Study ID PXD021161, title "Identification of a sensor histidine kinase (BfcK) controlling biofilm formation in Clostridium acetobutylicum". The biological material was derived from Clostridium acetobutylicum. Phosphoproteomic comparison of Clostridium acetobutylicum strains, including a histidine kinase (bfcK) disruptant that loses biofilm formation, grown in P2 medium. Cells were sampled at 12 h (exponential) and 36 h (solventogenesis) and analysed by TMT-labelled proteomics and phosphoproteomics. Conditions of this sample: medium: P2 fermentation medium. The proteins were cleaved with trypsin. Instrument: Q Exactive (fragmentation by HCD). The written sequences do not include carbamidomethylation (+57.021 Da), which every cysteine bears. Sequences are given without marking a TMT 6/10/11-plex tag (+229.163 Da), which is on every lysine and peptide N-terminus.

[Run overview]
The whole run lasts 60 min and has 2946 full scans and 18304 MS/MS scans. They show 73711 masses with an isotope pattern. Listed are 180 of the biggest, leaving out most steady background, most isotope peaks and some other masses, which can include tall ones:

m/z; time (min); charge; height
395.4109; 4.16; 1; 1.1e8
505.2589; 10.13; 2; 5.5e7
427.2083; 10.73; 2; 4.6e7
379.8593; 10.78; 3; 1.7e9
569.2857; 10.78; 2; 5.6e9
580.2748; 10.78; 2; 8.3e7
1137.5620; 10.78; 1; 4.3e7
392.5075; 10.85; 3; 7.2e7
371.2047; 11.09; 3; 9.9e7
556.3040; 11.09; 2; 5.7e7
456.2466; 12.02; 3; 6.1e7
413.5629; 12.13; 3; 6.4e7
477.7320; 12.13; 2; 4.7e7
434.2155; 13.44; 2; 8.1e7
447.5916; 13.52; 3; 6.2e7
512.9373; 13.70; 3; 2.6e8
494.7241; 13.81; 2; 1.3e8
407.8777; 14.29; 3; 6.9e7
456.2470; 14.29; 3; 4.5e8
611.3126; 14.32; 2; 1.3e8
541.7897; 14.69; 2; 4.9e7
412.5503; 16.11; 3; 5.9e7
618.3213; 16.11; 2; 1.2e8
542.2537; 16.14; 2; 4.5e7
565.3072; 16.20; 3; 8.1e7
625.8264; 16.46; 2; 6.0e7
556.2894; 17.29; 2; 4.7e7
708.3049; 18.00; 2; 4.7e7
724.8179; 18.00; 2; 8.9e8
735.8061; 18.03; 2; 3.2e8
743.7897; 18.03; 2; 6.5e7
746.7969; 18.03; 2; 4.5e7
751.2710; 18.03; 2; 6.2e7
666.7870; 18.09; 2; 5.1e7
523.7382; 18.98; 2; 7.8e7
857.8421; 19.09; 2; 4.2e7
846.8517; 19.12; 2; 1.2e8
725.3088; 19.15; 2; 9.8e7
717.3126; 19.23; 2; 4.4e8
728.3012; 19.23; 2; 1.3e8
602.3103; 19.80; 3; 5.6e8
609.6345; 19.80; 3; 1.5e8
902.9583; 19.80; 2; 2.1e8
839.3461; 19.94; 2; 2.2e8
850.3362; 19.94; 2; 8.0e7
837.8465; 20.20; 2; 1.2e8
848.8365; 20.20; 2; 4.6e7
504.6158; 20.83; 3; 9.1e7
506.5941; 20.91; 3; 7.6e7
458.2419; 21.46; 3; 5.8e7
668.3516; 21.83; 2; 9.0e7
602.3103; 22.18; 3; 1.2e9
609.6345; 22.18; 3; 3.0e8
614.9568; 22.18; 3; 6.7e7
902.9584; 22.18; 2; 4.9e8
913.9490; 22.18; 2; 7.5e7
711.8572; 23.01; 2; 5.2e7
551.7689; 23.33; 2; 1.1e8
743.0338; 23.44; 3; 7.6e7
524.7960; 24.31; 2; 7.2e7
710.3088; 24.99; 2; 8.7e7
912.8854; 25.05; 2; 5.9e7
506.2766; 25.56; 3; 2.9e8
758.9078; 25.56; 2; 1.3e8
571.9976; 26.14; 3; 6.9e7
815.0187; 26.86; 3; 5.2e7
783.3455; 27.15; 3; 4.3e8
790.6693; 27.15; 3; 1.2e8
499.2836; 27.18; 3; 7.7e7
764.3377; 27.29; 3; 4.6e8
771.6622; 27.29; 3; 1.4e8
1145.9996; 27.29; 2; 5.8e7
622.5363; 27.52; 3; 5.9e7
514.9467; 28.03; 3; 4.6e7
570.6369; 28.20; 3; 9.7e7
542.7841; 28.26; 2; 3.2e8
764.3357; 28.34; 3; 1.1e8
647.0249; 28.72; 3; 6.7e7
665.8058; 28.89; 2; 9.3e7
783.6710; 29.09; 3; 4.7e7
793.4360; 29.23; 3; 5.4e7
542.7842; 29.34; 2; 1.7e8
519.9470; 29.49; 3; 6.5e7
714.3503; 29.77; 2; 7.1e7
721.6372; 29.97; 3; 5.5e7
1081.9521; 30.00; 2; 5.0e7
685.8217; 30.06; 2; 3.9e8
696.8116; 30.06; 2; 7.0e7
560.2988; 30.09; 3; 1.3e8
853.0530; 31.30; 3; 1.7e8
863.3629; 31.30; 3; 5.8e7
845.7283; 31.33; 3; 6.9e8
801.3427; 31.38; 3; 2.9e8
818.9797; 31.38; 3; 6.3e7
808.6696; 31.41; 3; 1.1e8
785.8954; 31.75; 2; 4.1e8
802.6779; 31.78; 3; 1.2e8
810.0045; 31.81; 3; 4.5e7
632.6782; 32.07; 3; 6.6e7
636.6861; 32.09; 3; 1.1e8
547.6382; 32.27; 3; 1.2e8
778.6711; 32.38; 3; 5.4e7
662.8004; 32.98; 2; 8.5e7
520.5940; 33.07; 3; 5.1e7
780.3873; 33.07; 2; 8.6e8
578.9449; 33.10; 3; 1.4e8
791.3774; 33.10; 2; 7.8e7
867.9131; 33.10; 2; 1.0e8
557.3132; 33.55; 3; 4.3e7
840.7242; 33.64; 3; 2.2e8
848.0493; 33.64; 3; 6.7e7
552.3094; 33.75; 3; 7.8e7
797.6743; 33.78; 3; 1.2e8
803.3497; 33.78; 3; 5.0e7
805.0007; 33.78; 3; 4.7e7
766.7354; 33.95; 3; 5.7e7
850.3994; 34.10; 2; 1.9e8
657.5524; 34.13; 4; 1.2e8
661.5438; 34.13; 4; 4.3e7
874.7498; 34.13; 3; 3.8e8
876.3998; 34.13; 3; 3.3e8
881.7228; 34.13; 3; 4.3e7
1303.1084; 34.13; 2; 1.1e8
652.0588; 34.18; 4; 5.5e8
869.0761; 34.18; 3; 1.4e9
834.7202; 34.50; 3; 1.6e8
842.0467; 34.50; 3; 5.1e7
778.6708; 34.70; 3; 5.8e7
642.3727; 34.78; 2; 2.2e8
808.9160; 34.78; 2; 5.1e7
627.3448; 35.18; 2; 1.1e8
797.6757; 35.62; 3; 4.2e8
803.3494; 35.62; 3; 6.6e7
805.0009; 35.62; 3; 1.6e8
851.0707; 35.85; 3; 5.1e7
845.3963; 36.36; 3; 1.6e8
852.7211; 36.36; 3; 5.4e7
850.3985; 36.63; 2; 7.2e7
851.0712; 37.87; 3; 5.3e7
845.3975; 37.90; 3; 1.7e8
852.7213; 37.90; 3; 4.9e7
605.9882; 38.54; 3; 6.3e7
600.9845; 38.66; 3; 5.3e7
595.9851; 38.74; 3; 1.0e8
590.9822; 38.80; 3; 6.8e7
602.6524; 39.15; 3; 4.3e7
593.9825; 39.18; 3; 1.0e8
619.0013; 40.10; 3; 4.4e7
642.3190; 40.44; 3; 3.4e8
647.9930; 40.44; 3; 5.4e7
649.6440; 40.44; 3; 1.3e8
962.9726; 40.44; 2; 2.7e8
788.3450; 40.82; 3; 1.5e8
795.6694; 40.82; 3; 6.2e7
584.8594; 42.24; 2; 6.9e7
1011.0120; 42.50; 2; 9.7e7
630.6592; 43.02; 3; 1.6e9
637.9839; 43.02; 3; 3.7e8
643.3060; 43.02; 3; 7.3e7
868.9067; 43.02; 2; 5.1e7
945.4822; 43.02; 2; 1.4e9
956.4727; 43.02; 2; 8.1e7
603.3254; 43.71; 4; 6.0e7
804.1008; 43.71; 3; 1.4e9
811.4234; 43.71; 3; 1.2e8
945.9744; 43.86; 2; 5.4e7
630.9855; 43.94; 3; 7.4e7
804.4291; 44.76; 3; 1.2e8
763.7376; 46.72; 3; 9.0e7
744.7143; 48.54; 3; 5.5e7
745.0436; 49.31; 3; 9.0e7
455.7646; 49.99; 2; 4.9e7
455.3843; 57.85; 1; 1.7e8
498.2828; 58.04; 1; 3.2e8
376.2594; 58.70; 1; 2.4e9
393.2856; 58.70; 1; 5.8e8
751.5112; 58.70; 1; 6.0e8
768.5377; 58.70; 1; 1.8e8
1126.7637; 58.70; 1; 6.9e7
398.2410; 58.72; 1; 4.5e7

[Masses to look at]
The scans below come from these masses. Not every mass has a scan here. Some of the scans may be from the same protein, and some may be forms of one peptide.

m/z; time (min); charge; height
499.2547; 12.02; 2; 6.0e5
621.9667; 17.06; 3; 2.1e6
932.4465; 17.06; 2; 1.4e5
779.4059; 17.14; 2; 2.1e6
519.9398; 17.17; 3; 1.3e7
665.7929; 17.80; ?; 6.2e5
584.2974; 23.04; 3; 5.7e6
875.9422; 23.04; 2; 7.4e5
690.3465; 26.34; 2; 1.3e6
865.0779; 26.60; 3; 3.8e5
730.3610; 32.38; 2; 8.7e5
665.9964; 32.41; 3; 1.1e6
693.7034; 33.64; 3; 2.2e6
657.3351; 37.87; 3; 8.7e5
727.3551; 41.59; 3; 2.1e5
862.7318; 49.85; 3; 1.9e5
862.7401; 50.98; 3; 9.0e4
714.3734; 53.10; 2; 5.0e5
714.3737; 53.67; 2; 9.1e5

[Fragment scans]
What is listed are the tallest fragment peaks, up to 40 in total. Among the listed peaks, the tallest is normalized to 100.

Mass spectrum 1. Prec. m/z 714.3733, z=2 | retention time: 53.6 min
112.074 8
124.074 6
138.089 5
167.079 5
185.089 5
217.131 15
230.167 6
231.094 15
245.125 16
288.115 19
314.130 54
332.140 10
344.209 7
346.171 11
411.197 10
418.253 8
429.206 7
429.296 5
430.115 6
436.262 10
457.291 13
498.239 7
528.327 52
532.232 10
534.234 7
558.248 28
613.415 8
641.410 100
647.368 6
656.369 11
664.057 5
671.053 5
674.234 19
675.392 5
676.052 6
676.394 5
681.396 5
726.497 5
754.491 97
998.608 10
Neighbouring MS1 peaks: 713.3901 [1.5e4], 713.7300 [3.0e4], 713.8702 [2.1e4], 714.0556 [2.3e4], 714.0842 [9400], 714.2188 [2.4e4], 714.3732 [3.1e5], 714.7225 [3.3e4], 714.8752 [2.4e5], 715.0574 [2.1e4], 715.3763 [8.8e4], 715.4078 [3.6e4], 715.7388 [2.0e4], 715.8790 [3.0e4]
ID: NIALLPFTT(+79.97)E, 85%; or NIALLPFT(+79.97)TE, 10%
Localization is not certain.
Explained peaks, assuming the first:
112.074 8 ?
124.074 6 ?
138.089 5 ?
167.079 5 ?
185.089 5 ?
217.131 15 int. PF-CO
230.167 6 cleaved tag
231.094 15 y2-H3PO4
245.125 16 int. PF
288.115 19 ?
314.130 54 ?
332.140 10 y3-H3PO4
344.209 7 b1
346.171 11 int. PFT
411.197 10 ?
418.253 8 ?
429.206 7 ?
429.296 5 a2
430.115 6 y3
436.262 10 ?
457.291 13 b2
498.239 7 ?
528.327 52 b3
532.232 10 ?
534.234 7 ?
558.248 28 ?
613.415 8 a4
641.410 100 b4
647.368 6 ?
656.369 11 ?
664.057 5 ?
671.053 5 ?
674.234 19 y5
675.392 5 ?
676.052 6 ?
676.394 5 ?
681.396 5 ?
726.497 5 a5
754.491 97 b5
998.608 10 b7

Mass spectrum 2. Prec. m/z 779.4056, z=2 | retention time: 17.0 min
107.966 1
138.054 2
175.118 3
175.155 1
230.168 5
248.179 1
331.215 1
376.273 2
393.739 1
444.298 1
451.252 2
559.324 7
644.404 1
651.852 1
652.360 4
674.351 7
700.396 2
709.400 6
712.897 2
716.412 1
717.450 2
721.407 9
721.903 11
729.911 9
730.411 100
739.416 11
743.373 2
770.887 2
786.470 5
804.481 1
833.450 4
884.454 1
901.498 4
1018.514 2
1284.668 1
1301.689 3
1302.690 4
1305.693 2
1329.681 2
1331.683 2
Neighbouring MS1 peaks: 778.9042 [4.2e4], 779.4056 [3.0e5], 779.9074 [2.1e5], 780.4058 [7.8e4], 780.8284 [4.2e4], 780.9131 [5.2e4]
ID: TLDDS(+79.97)ANKR, 99%
Explained peaks:
107.966 1 ?
138.054 2 ?
175.118 3 y1
175.155 1 ?
230.168 5 cleaved tag
248.179 1 ?
331.215 1 b1
376.273 2 ?
393.739 1 y5-H3PO4++
444.298 1 b2
451.252 2 y6-H3PO4++
559.324 7 b3
644.404 1 ?
651.852 1 ?
652.360 4 ?
674.351 7 b4
700.396 2 ?
709.400 6 ?
712.897 2 ?
716.412 1 ?
717.450 2 y4
721.407 9 ?
721.903 11 ?
729.911 9 ?
730.411 100 precursor-H3PO4++
739.416 11 ?
743.373 2 b5-H3PO4
770.887 2 precursor-NH3++
786.470 5 y5-H3PO4
804.481 1 ?
833.450 4 ?
884.454 1 y5
901.498 4 y6-H3PO4
1018.514 2 ?
1284.668 1 ?
1301.689 3 ?
1302.690 4 ?
1305.693 2 ?
1329.681 2 ?
1331.683 2 ?

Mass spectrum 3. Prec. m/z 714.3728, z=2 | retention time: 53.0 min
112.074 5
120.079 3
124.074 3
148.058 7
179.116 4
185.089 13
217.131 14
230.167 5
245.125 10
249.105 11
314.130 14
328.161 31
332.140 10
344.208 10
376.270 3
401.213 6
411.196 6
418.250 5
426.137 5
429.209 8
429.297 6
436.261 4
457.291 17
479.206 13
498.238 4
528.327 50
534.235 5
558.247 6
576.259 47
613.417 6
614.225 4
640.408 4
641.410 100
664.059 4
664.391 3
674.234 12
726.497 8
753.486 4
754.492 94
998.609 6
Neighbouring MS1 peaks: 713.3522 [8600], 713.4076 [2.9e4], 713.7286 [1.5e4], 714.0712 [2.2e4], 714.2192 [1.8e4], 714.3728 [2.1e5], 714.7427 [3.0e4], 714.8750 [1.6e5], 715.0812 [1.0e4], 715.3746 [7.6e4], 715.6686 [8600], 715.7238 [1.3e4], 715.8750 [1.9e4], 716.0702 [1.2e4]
The same precursor as scan 1. A modification may sit on another residue here, which would move the fragments between the two sites. Shared peaks include scan 1's b1, b2, b3, b4, b5, b7 and y5.
ID: NIALLPFT(+79.97)TE, 85%; or NIALLPFTT(+79.97)E, 15%
Localization is not certain.
Explained peaks, assuming the first:
112.074 5 ?
120.079 3 imm. F
124.074 3 ?
148.058 7 y1
179.116 4 ?
185.089 13 ?
217.131 14 int. PF-CO
230.167 5 cleaved tag
245.125 10 int. PF
249.105 11 y2
314.130 14 ?
328.161 31 ?
332.140 10 y3-H3PO4
344.208 10 b1
376.270 3 ?
401.213 6 ?
411.196 6 ?
418.250 5 ?
426.137 5 int. PFT(+79.97)
429.209 8 ?
429.297 6 a2
436.261 4 ?
457.291 17 b2
479.206 13 y4-H3PO4
498.238 4 ?
528.327 50 b3
534.235 5 ?
558.247 6 ?
576.259 47 y5-H3PO4
613.417 6 a4
614.225 4 ?
640.408 4 ?
641.410 100 b4
664.059 4 ?
664.391 3 ?
674.234 12 y5
726.497 8 a5
753.486 4 ?
754.492 94 b5
998.609 6 b7

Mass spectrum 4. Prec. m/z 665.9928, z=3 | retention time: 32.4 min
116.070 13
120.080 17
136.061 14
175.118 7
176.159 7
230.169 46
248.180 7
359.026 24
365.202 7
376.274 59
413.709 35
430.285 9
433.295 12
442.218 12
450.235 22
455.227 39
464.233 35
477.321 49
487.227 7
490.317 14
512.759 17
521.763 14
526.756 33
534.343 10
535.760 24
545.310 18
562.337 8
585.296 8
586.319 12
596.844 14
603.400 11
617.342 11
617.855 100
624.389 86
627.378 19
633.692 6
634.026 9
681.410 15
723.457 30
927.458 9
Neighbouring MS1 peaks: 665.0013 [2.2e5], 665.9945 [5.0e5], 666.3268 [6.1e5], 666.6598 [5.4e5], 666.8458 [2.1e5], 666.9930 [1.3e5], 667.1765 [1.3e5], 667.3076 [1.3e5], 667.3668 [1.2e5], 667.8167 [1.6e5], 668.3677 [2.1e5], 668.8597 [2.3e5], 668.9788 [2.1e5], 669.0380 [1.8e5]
ID: no confident match

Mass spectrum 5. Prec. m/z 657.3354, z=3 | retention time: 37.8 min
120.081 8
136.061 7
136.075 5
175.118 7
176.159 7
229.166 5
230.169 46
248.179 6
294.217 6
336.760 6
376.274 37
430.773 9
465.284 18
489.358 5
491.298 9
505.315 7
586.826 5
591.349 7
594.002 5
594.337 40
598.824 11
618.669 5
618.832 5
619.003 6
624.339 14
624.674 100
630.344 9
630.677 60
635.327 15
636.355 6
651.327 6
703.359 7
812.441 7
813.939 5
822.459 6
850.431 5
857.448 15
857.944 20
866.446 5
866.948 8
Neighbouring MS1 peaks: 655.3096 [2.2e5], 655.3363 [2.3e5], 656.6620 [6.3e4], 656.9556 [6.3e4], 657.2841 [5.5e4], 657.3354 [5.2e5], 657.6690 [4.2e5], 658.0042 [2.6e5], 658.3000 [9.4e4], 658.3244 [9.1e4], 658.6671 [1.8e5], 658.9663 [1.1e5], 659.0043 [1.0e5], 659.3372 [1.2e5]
ID: KICS(+79.97)FCMEK, 99%
Explained peaks:
120.081 8 imm. F
136.061 7 ?
136.075 5 ?
175.118 7 ?
176.159 7 ?
229.166 5 ?
230.169 46 cleaved tag
248.179 6 ?
294.217 6 b1++
336.760 6 ?
376.274 37 y1
430.773 9 b3++
465.284 18 b4-H3PO4++
489.358 5 ?
491.298 9 ?
505.315 7 y2
586.826 5 ?
591.349 7 ?
594.002 5 ?
594.337 40 ?
598.824 11 ?
618.669 5 ?
618.832 5 b6-H3PO4++
619.003 6 ?
624.339 14 ?
624.674 100 precursor-H3PO4+++
630.344 9 ?
630.677 60 ?
635.327 15 ?
636.355 6 y3
651.327 6 precursor-H2O+++
703.359 7 ?
812.441 7 ?
813.939 5 ?
822.459 6 ?
850.431 5 ?
857.448 15 ?
857.944 20 ?
866.446 5 ?
866.948 8 ?

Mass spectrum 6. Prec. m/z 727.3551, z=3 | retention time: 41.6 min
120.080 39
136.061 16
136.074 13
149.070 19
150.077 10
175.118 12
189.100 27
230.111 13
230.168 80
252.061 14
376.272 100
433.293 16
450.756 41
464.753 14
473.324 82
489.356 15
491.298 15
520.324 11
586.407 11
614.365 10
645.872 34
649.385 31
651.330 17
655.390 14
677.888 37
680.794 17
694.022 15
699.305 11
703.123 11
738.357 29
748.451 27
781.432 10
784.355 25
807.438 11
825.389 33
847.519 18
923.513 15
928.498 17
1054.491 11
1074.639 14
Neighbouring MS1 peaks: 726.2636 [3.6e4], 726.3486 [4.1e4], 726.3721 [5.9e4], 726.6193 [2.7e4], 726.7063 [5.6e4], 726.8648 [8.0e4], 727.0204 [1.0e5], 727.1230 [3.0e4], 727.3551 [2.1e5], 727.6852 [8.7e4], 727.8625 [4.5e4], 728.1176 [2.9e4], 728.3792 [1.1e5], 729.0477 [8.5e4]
ID: NTPLGS(+79.97)FVTQSSCDK isolated at M+1, 95%
Explained peaks:
120.080 39 imm. F
136.061 16 ?
136.074 13 ?
149.070 19 ?
150.077 10 ?
175.118 12 ?
189.100 27 ?
230.111 13 ?
230.168 80 cleaved tag
252.061 14 ?
376.272 100 y1
433.293 16 ?
450.756 41 ?
464.753 14 ?
473.324 82 ?
489.356 15 ?
491.298 15 y2
520.324 11 ?
586.407 11 ?
614.365 10 ?
645.872 34 ?
649.385 31 ?
651.330 17 y3
655.390 14 b4
677.888 37 ?
680.794 17 ?
694.022 15 ?
699.305 11 ?
703.123 11 ?
738.357 29 y4
748.451 27 ?
781.432 10 b6-H3PO4
784.355 25 ?
807.438 11 ?
825.389 33 y5
847.519 18 ?
923.513 15 ?
928.498 17 b7-H3PO4
1054.491 11 y7
1074.639 14 ?

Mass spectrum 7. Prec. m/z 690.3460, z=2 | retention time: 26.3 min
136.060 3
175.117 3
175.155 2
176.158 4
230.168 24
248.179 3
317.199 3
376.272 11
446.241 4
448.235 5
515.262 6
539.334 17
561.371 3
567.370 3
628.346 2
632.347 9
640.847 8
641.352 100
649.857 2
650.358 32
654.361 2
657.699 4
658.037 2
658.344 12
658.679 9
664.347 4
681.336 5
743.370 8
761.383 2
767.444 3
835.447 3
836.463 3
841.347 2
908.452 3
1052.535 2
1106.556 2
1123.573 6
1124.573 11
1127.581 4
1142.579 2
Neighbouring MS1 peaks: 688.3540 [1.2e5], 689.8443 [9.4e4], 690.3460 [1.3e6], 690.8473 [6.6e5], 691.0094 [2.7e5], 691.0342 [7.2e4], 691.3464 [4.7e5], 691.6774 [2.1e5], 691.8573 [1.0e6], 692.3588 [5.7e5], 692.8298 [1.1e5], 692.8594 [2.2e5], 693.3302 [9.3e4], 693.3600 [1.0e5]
ID: SES(+79.97)IDYK, 99%
Explained peaks:
136.060 3 ?
175.117 3 ?
175.155 2 ?
176.158 4 ?
230.168 24 cleaved tag
248.179 3 ?
317.199 3 b1
376.272 11 y1
446.241 4 b2
448.235 5 ?
515.262 6 b3-H3PO4
539.334 17 y2
561.371 3 ?
567.370 3 ?
628.346 2 b4-H3PO4
632.347 9 ?
640.847 8 ?
641.352 100 precursor-H3PO4++
649.857 2 ?
650.358 32 ?
654.361 2 y3
657.699 4 ?
658.037 2 ?
658.344 12 ?
658.679 9 ?
664.347 4 ?
681.336 5 precursor-H2O++
743.370 8 b5-H3PO4
761.383 2 ?
767.444 3 y4
835.447 3 ?
836.463 3 y5-H3PO4
841.347 2 b5
908.452 3 ?
1052.535 2 ?
1106.556 2 ?
1123.573 6 ?
1124.573 11 ?
1127.581 4 ?
1142.579 2 ?

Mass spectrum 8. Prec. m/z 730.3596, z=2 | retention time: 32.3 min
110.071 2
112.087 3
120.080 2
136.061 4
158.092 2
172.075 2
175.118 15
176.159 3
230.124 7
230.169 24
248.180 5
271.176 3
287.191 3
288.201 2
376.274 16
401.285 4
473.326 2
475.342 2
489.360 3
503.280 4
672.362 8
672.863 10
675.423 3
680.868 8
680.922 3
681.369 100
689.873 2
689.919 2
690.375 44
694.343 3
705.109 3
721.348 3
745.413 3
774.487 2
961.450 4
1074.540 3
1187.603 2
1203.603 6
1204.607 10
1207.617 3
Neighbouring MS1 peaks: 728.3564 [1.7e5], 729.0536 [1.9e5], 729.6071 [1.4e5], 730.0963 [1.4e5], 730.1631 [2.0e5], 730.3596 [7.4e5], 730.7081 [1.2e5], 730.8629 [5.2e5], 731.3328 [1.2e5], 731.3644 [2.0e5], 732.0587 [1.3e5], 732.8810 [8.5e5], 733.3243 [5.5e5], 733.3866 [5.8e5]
ID: GFS(+79.97)NNTEIIR, 95%
Explained peaks:
110.071 2 ?
112.087 3 imm. R-NH3
120.080 2 imm. F
136.061 4 ?
158.092 2 y1-NH3
172.075 2 ?
175.118 15 y1
176.159 3 ?
230.124 7 ?
230.169 24 cleaved tag
248.180 5 ?
271.176 3 y2-NH3
287.191 3 b1
288.201 2 y2
376.274 16 ?
401.285 4 y3
473.326 2 ?
475.342 2 ?
489.360 3 ?
503.280 4 b3-H3PO4
672.362 8 ?
672.863 10 ?
675.423 3 ?
680.868 8 ?
680.922 3 ?
681.369 100 precursor-H3PO4++
689.873 2 ?
689.919 2 ?
690.375 44 ?
694.343 3 ?
705.109 3 ?
721.348 3 precursor-H2O++
745.413 3 y6
774.487 2 ?
961.450 4 b7-H3PO4
1074.540 3 b8-H3PO4
1187.603 2 ?
1203.603 6 ?
1204.607 10 ?
1207.617 3 ?

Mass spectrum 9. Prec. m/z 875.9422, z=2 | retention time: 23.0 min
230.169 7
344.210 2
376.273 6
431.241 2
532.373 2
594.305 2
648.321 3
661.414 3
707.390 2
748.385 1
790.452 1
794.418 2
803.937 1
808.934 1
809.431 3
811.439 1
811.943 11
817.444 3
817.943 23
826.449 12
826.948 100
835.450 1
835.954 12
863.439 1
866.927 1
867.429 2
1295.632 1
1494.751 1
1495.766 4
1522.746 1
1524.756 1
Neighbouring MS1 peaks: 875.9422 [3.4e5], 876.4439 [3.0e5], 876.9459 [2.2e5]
ID: NSYLSS(+79.97)EERK, 95%
Explained peaks:
230.169 7 cleaved tag
344.210 2 b1
376.273 6 y1
431.241 2 b2
532.373 2 y2
594.305 2 b3
648.321 3 ?
661.414 3 y3
707.390 2 b4
748.385 1 ?
790.452 1 y4
794.418 2 b5
803.937 1 ?
808.934 1 ?
809.431 3 ?
811.439 1 ?
811.943 11 ?
817.444 3 ?
817.943 23 ?
826.449 12 ?
826.948 100 precursor-H3PO4++
835.450 1 ?
835.954 12 ?
863.439 1 b6-H3PO4
866.927 1 precursor-H2O++
867.429 2 precursor-NH3++
1295.632 1 ?
1494.751 1 ?
1495.766 4 ?
1522.746 1 ?
1524.756 1 ?

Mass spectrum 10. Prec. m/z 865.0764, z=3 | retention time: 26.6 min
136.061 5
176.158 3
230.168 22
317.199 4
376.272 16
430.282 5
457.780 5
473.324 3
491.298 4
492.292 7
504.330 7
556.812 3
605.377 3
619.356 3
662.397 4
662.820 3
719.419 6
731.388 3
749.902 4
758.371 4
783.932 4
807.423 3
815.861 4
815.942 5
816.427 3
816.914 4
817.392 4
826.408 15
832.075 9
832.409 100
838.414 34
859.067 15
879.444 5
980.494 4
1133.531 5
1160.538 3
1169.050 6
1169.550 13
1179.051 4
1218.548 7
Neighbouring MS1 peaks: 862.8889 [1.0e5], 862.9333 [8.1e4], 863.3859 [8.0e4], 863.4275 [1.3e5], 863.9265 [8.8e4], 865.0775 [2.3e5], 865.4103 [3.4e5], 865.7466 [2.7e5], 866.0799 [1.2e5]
ID: SINITRS(+79.97)ENCETCGGTGAK, 90%; or SINIT(+79.97)RSENCETCGGTGAK, 5%
Localization is not certain.
Explained peaks, assuming the first:
136.061 5 ?
176.158 3 ?
230.168 22 cleaved tag
317.199 4 b1
376.272 16 y1
430.282 5 b2
457.780 5 b6++
473.324 3 ?
491.298 4 ?
492.292 7 b7-H3PO4++
504.330 7 y3
556.812 3 b8-H3PO4++
605.377 3 y4
619.356 3 ?
662.397 4 y5
662.820 3 b9++
719.419 6 y6
731.388 3 ?
749.902 4 ?
758.371 4 b11-H3PO4++
783.932 4 ?
807.423 3 ?
815.861 4 ?
815.942 5 ?
816.427 3 ?
816.914 4 ?
817.392 4 ?
826.408 15 ?
832.075 9 ?
832.409 100 precursor-H3PO4+++
838.414 34 ?
859.067 15 precursor-H2O+++
879.444 5 y7
980.494 4 y8
1133.531 5 ?
1160.538 3 ?
1169.050 6 ?
1169.550 13 ?
1179.051 4 ?
1218.548 7 ?

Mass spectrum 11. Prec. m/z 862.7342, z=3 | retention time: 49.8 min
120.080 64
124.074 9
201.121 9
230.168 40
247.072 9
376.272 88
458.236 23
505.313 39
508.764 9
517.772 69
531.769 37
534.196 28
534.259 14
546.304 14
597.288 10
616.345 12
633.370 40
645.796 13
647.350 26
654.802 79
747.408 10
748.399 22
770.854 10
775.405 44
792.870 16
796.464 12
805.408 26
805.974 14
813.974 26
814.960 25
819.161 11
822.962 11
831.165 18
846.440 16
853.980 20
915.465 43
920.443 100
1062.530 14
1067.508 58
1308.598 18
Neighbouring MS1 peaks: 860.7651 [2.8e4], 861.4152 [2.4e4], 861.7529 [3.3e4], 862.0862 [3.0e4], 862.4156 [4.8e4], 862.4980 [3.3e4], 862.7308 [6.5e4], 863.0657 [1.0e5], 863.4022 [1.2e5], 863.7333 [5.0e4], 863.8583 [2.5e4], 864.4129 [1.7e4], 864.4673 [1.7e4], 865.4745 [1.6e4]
ID: GTTGTQAS(+79.97)FMDLFN(+0.98)GDQEK, 90%
Explained peaks:
120.080 64 imm. F
124.074 9 ?
201.121 9 ?
230.168 40 cleaved tag
247.072 9 int. MD
376.272 88 y1
458.236 23 ?
505.313 39 y2
508.764 9 ?
517.772 69 ?
531.769 37 ?
534.196 28 ?
534.259 14 y7++
546.304 14 b4
597.288 10 ?
616.345 12 y3-NH3
633.370 40 y3
645.796 13 ?
647.350 26 b5
654.802 79 ?
747.408 10 a6
748.399 22 y4
770.854 10 ?
775.405 44 b6
792.870 16 ?
796.464 12 ?
805.408 26 ?
805.974 14 ?
813.974 26 ?
814.960 25 ?
819.161 11 ?
822.962 11 ?
831.165 18 ?
846.440 16 b7
853.980 20 ?
915.465 43 b8-H3PO4
920.443 100 y6
1062.530 14 b9-H3PO4
1067.508 58 y7
1308.598 18 b11-H3PO4

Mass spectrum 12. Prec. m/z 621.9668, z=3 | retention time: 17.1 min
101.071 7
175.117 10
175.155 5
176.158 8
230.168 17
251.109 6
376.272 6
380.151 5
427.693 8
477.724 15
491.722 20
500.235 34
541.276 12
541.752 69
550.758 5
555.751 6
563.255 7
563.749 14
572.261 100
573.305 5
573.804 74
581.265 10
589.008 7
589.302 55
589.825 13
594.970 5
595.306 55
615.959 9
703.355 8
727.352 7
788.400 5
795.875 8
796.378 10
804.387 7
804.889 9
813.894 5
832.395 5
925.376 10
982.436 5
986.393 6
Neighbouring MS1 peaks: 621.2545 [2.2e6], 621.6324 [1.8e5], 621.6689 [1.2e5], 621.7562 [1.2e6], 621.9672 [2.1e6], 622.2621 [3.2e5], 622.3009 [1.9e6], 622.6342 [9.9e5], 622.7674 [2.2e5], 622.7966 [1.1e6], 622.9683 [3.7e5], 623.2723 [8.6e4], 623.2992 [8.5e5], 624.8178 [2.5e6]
ID: T(+79.97)CDKCGGTGTIR, 85%; or another sequence or form, 15%
Explained peaks:
101.071 7 ?
175.117 10 y1
175.155 5 ?
176.158 8 ?
230.168 17 cleaved tag
251.109 6 ?
376.272 6 ?
380.151 5 ?
427.693 8 ?
477.724 15 ?
491.722 20 ?
500.235 34 ?
541.276 12 ?
541.752 69 ?
550.758 5 ?
555.751 6 ?
563.255 7 ?
563.749 14 ?
572.261 100 ?
573.305 5 ?
573.804 74 ?
581.265 10 ?
589.008 7 ?
589.302 55 precursor-H3PO4+++
589.825 13 y9++
594.970 5 ?
595.306 55 ?
615.959 9 precursor-H2O+++
703.355 8 ?
727.352 7 y11++
788.400 5 ?
795.875 8 ?
796.378 10 ?
804.387 7 ?
804.889 9 ?
813.894 5 ?
832.395 5 ?
925.376 10 ?
982.436 5 ?
986.393 6 ?

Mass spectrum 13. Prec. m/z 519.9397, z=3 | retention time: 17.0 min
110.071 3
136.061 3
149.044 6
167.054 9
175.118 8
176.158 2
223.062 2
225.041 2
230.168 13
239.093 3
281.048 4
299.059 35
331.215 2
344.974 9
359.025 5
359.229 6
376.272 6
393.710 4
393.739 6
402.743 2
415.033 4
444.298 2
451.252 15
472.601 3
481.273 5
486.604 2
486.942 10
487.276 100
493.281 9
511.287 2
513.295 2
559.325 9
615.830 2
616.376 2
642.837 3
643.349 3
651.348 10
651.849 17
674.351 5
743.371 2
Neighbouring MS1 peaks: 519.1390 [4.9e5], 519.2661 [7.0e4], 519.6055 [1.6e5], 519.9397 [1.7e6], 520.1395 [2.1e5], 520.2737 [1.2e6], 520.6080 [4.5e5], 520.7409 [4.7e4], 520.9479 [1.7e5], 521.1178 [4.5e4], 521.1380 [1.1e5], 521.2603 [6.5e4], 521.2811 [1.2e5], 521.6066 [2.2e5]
The same neutral mass as scan 2, in a different charge state and at about the same time. Shared peaks include that scan's b1, b2, b3, b4 and y1.
ID: TLDDS(+79.97)ANKR, 99%
Explained peaks:
110.071 3 ?
136.061 3 ?
149.044 6 ?
167.054 9 ?
175.118 8 y1
176.158 2 ?
223.062 2 ?
225.041 2 ?
230.168 13 cleaved tag
239.093 3 ?
281.048 4 ?
299.059 35 ?
331.215 2 b1
344.974 9 ?
359.025 5 ?
359.229 6 y4++
376.272 6 ?
393.710 4 ?
393.739 6 y5-H3PO4++
402.743 2 ?
415.033 4 ?
444.298 2 b2
451.252 15 y6-H3PO4++
472.601 3 ?
481.273 5 ?
486.604 2 ?
486.942 10 ?
487.276 100 precursor-H3PO4+++
493.281 9 ?
511.287 2 ?
513.295 2 ?
559.325 9 b3
615.830 2 ?
616.376 2 ?
642.837 3 ?
643.349 3 ?
651.348 10 ?
651.849 17 ?
674.351 5 b4
743.371 2 b5-H3PO4

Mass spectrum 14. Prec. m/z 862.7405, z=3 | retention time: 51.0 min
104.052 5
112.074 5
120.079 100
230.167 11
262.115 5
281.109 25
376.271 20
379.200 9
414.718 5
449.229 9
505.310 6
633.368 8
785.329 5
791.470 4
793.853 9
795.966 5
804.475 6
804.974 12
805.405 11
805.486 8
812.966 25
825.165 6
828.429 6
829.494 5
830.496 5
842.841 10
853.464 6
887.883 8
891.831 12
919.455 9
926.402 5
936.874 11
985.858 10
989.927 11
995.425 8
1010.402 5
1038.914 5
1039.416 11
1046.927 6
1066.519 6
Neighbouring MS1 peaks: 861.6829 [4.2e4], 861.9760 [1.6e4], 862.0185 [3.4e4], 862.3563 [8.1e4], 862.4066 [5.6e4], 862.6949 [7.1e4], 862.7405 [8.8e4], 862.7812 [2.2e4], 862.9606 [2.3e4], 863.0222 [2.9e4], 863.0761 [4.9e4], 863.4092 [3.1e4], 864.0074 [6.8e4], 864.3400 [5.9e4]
ID: GTTGT(+79.97)QASFMDLFNGDQEK isolated at M+1, 45%; or GTT(+79.97)GTQASFMDLFNGDQEK isolated at M+1, 25%; or GT(+79.97)TGTQASFMDLFNGDQEK isolated at M+1, 15%
Localization is not certain.
Explained peaks, assuming the first:
104.052 5 imm. M
112.074 5 ?
120.079 100 imm. F
230.167 11 cleaved tag
262.115 5 ?
281.109 25 ?
376.271 20 y1
379.200 9 ?
414.718 5 ?
449.229 9 ?
505.310 6 y2
633.368 8 y3
785.329 5 ?
791.470 4 ?
793.853 9 ?
795.966 5 ?
804.475 6 ?
804.974 12 ?
805.405 11 ?
805.486 8 ?
812.966 25 ?
825.165 6 ?
828.429 6 b7-H3PO4
829.494 5 ?
830.496 5 ?
842.841 10 ?
853.464 6 ?
887.883 8 ?
891.831 12 ?
919.455 9 y6
926.402 5 b7
936.874 11 ?
985.858 10 ?
989.927 11 ?
995.425 8 b8-H2O
1010.402 5 ?
1038.914 5 ?
1039.416 11 ?
1046.927 6 ?
1066.519 6 y7

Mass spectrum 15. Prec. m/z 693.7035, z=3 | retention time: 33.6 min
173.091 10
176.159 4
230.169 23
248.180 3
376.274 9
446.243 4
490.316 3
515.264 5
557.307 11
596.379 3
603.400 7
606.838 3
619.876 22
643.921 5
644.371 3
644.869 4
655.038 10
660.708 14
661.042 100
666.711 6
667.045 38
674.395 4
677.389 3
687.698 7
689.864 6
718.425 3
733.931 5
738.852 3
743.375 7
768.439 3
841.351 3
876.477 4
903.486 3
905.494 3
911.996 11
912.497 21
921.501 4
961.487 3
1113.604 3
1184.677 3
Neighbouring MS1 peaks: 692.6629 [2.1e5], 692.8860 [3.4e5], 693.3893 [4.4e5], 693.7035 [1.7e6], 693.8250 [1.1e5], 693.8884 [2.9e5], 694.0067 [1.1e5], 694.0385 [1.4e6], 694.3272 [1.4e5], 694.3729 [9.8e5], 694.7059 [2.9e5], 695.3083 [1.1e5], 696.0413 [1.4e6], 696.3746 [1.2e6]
Against scan 7, the neutral mass is about 699.41 Da heavier. The peaks in common include scan 7's b2, b5 and y1.
ID: SES(+79.97)IDYKDINK, 99%
Explained peaks:
173.091 10 ?
176.159 4 ?
230.169 23 cleaved tag
248.180 3 ?
376.274 9 y1
446.243 4 b2
490.316 3 y2
515.264 5 b3-H3PO4
557.307 11 ?
596.379 3 ?
603.400 7 y3
606.838 3 ?
619.876 22 y6++
643.921 5 ?
644.371 3 ?
644.869 4 ?
655.038 10 ?
660.708 14 ?
661.042 100 precursor-H3PO4+++
666.711 6 ?
667.045 38 ?
674.395 4 ?
677.389 3 y7++
687.698 7 precursor-H2O+++
689.864 6 b8-H3PO4++
718.425 3 y4
733.931 5 y8++
738.852 3 b8++
743.375 7 b5-H3PO4
768.439 3 y9-H3PO4++
841.351 3 b5
876.477 4 ?
903.486 3 ?
905.494 3 ?
911.996 11 ?
912.497 21 ?
921.501 4 ?
961.487 3 ?
1113.604 3 ?
1184.677 3 ?

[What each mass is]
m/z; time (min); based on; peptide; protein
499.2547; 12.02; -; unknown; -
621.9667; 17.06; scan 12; T(+79.97)CDKCGGTGTIR; dnaJ
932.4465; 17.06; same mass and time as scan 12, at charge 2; T(+79.97)CDKCGGTGTIR; dnaJ
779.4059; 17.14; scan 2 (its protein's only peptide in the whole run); TLDDS(+79.97)ANKR; purB (rests on one peptide)
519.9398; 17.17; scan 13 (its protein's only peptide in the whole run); TLDDS(+79.97)ANKR; purB (rests on one peptide)
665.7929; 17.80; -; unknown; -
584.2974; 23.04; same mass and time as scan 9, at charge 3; NSYLSS(+79.97)EERK; panC
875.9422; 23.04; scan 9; NSYLSS(+79.97)EERK; panC
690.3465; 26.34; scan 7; SES(+79.97)IDYK; rpsR
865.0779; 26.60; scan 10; SINITRS(+79.97)ENCETCGGTGAK (site uncertain); dnaJ
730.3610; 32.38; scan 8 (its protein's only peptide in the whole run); GFS(+79.97)NNTEIIR; parB (rests on one peptide)
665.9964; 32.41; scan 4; unknown; -
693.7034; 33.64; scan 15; SES(+79.97)IDYKDINK; rpsR
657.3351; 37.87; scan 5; KICS(+79.97)FCMEK; rpsR
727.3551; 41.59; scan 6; NTPLGS(+79.97)FVTQSSCDK isolated at M+1; dnaJ
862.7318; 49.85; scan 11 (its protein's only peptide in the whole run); GTTGTQAS(+79.97)FMDLFN(+0.98)GDQEK; purB (rests on one peptide)
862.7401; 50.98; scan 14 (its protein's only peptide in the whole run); GTTGT(+79.97)QASFMDLFNGDQEK isolated at M+1 (site uncertain); purB (rests on one peptide)
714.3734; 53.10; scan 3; NIALLPFT(+79.97)TE (site uncertain); rpsR
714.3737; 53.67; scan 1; NIALLPFTT(+79.97)E (site uncertain); rpsR

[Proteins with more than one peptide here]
- Scans 1, 3, 5, 7 and 15: 4 peptides of Small ribosomal subunit protein bS18 (rpsR, Q97CX4). These scans cover residues 26-45 and 81-90 of its 90 residues.
- Scans 2, 11, 13 and 14: 2 peptides of Adenylosuccinate lyase (purB, Q97I33). These scans cover residues 192-210 and 322-330 of its 476 residues.
- Scans 6, 10 and 12: 3 peptides of Chaperone protein DnaJ (dnaJ, P30725). These scans cover residues 141-159, 166-177 and 181-195 of its 374 residues.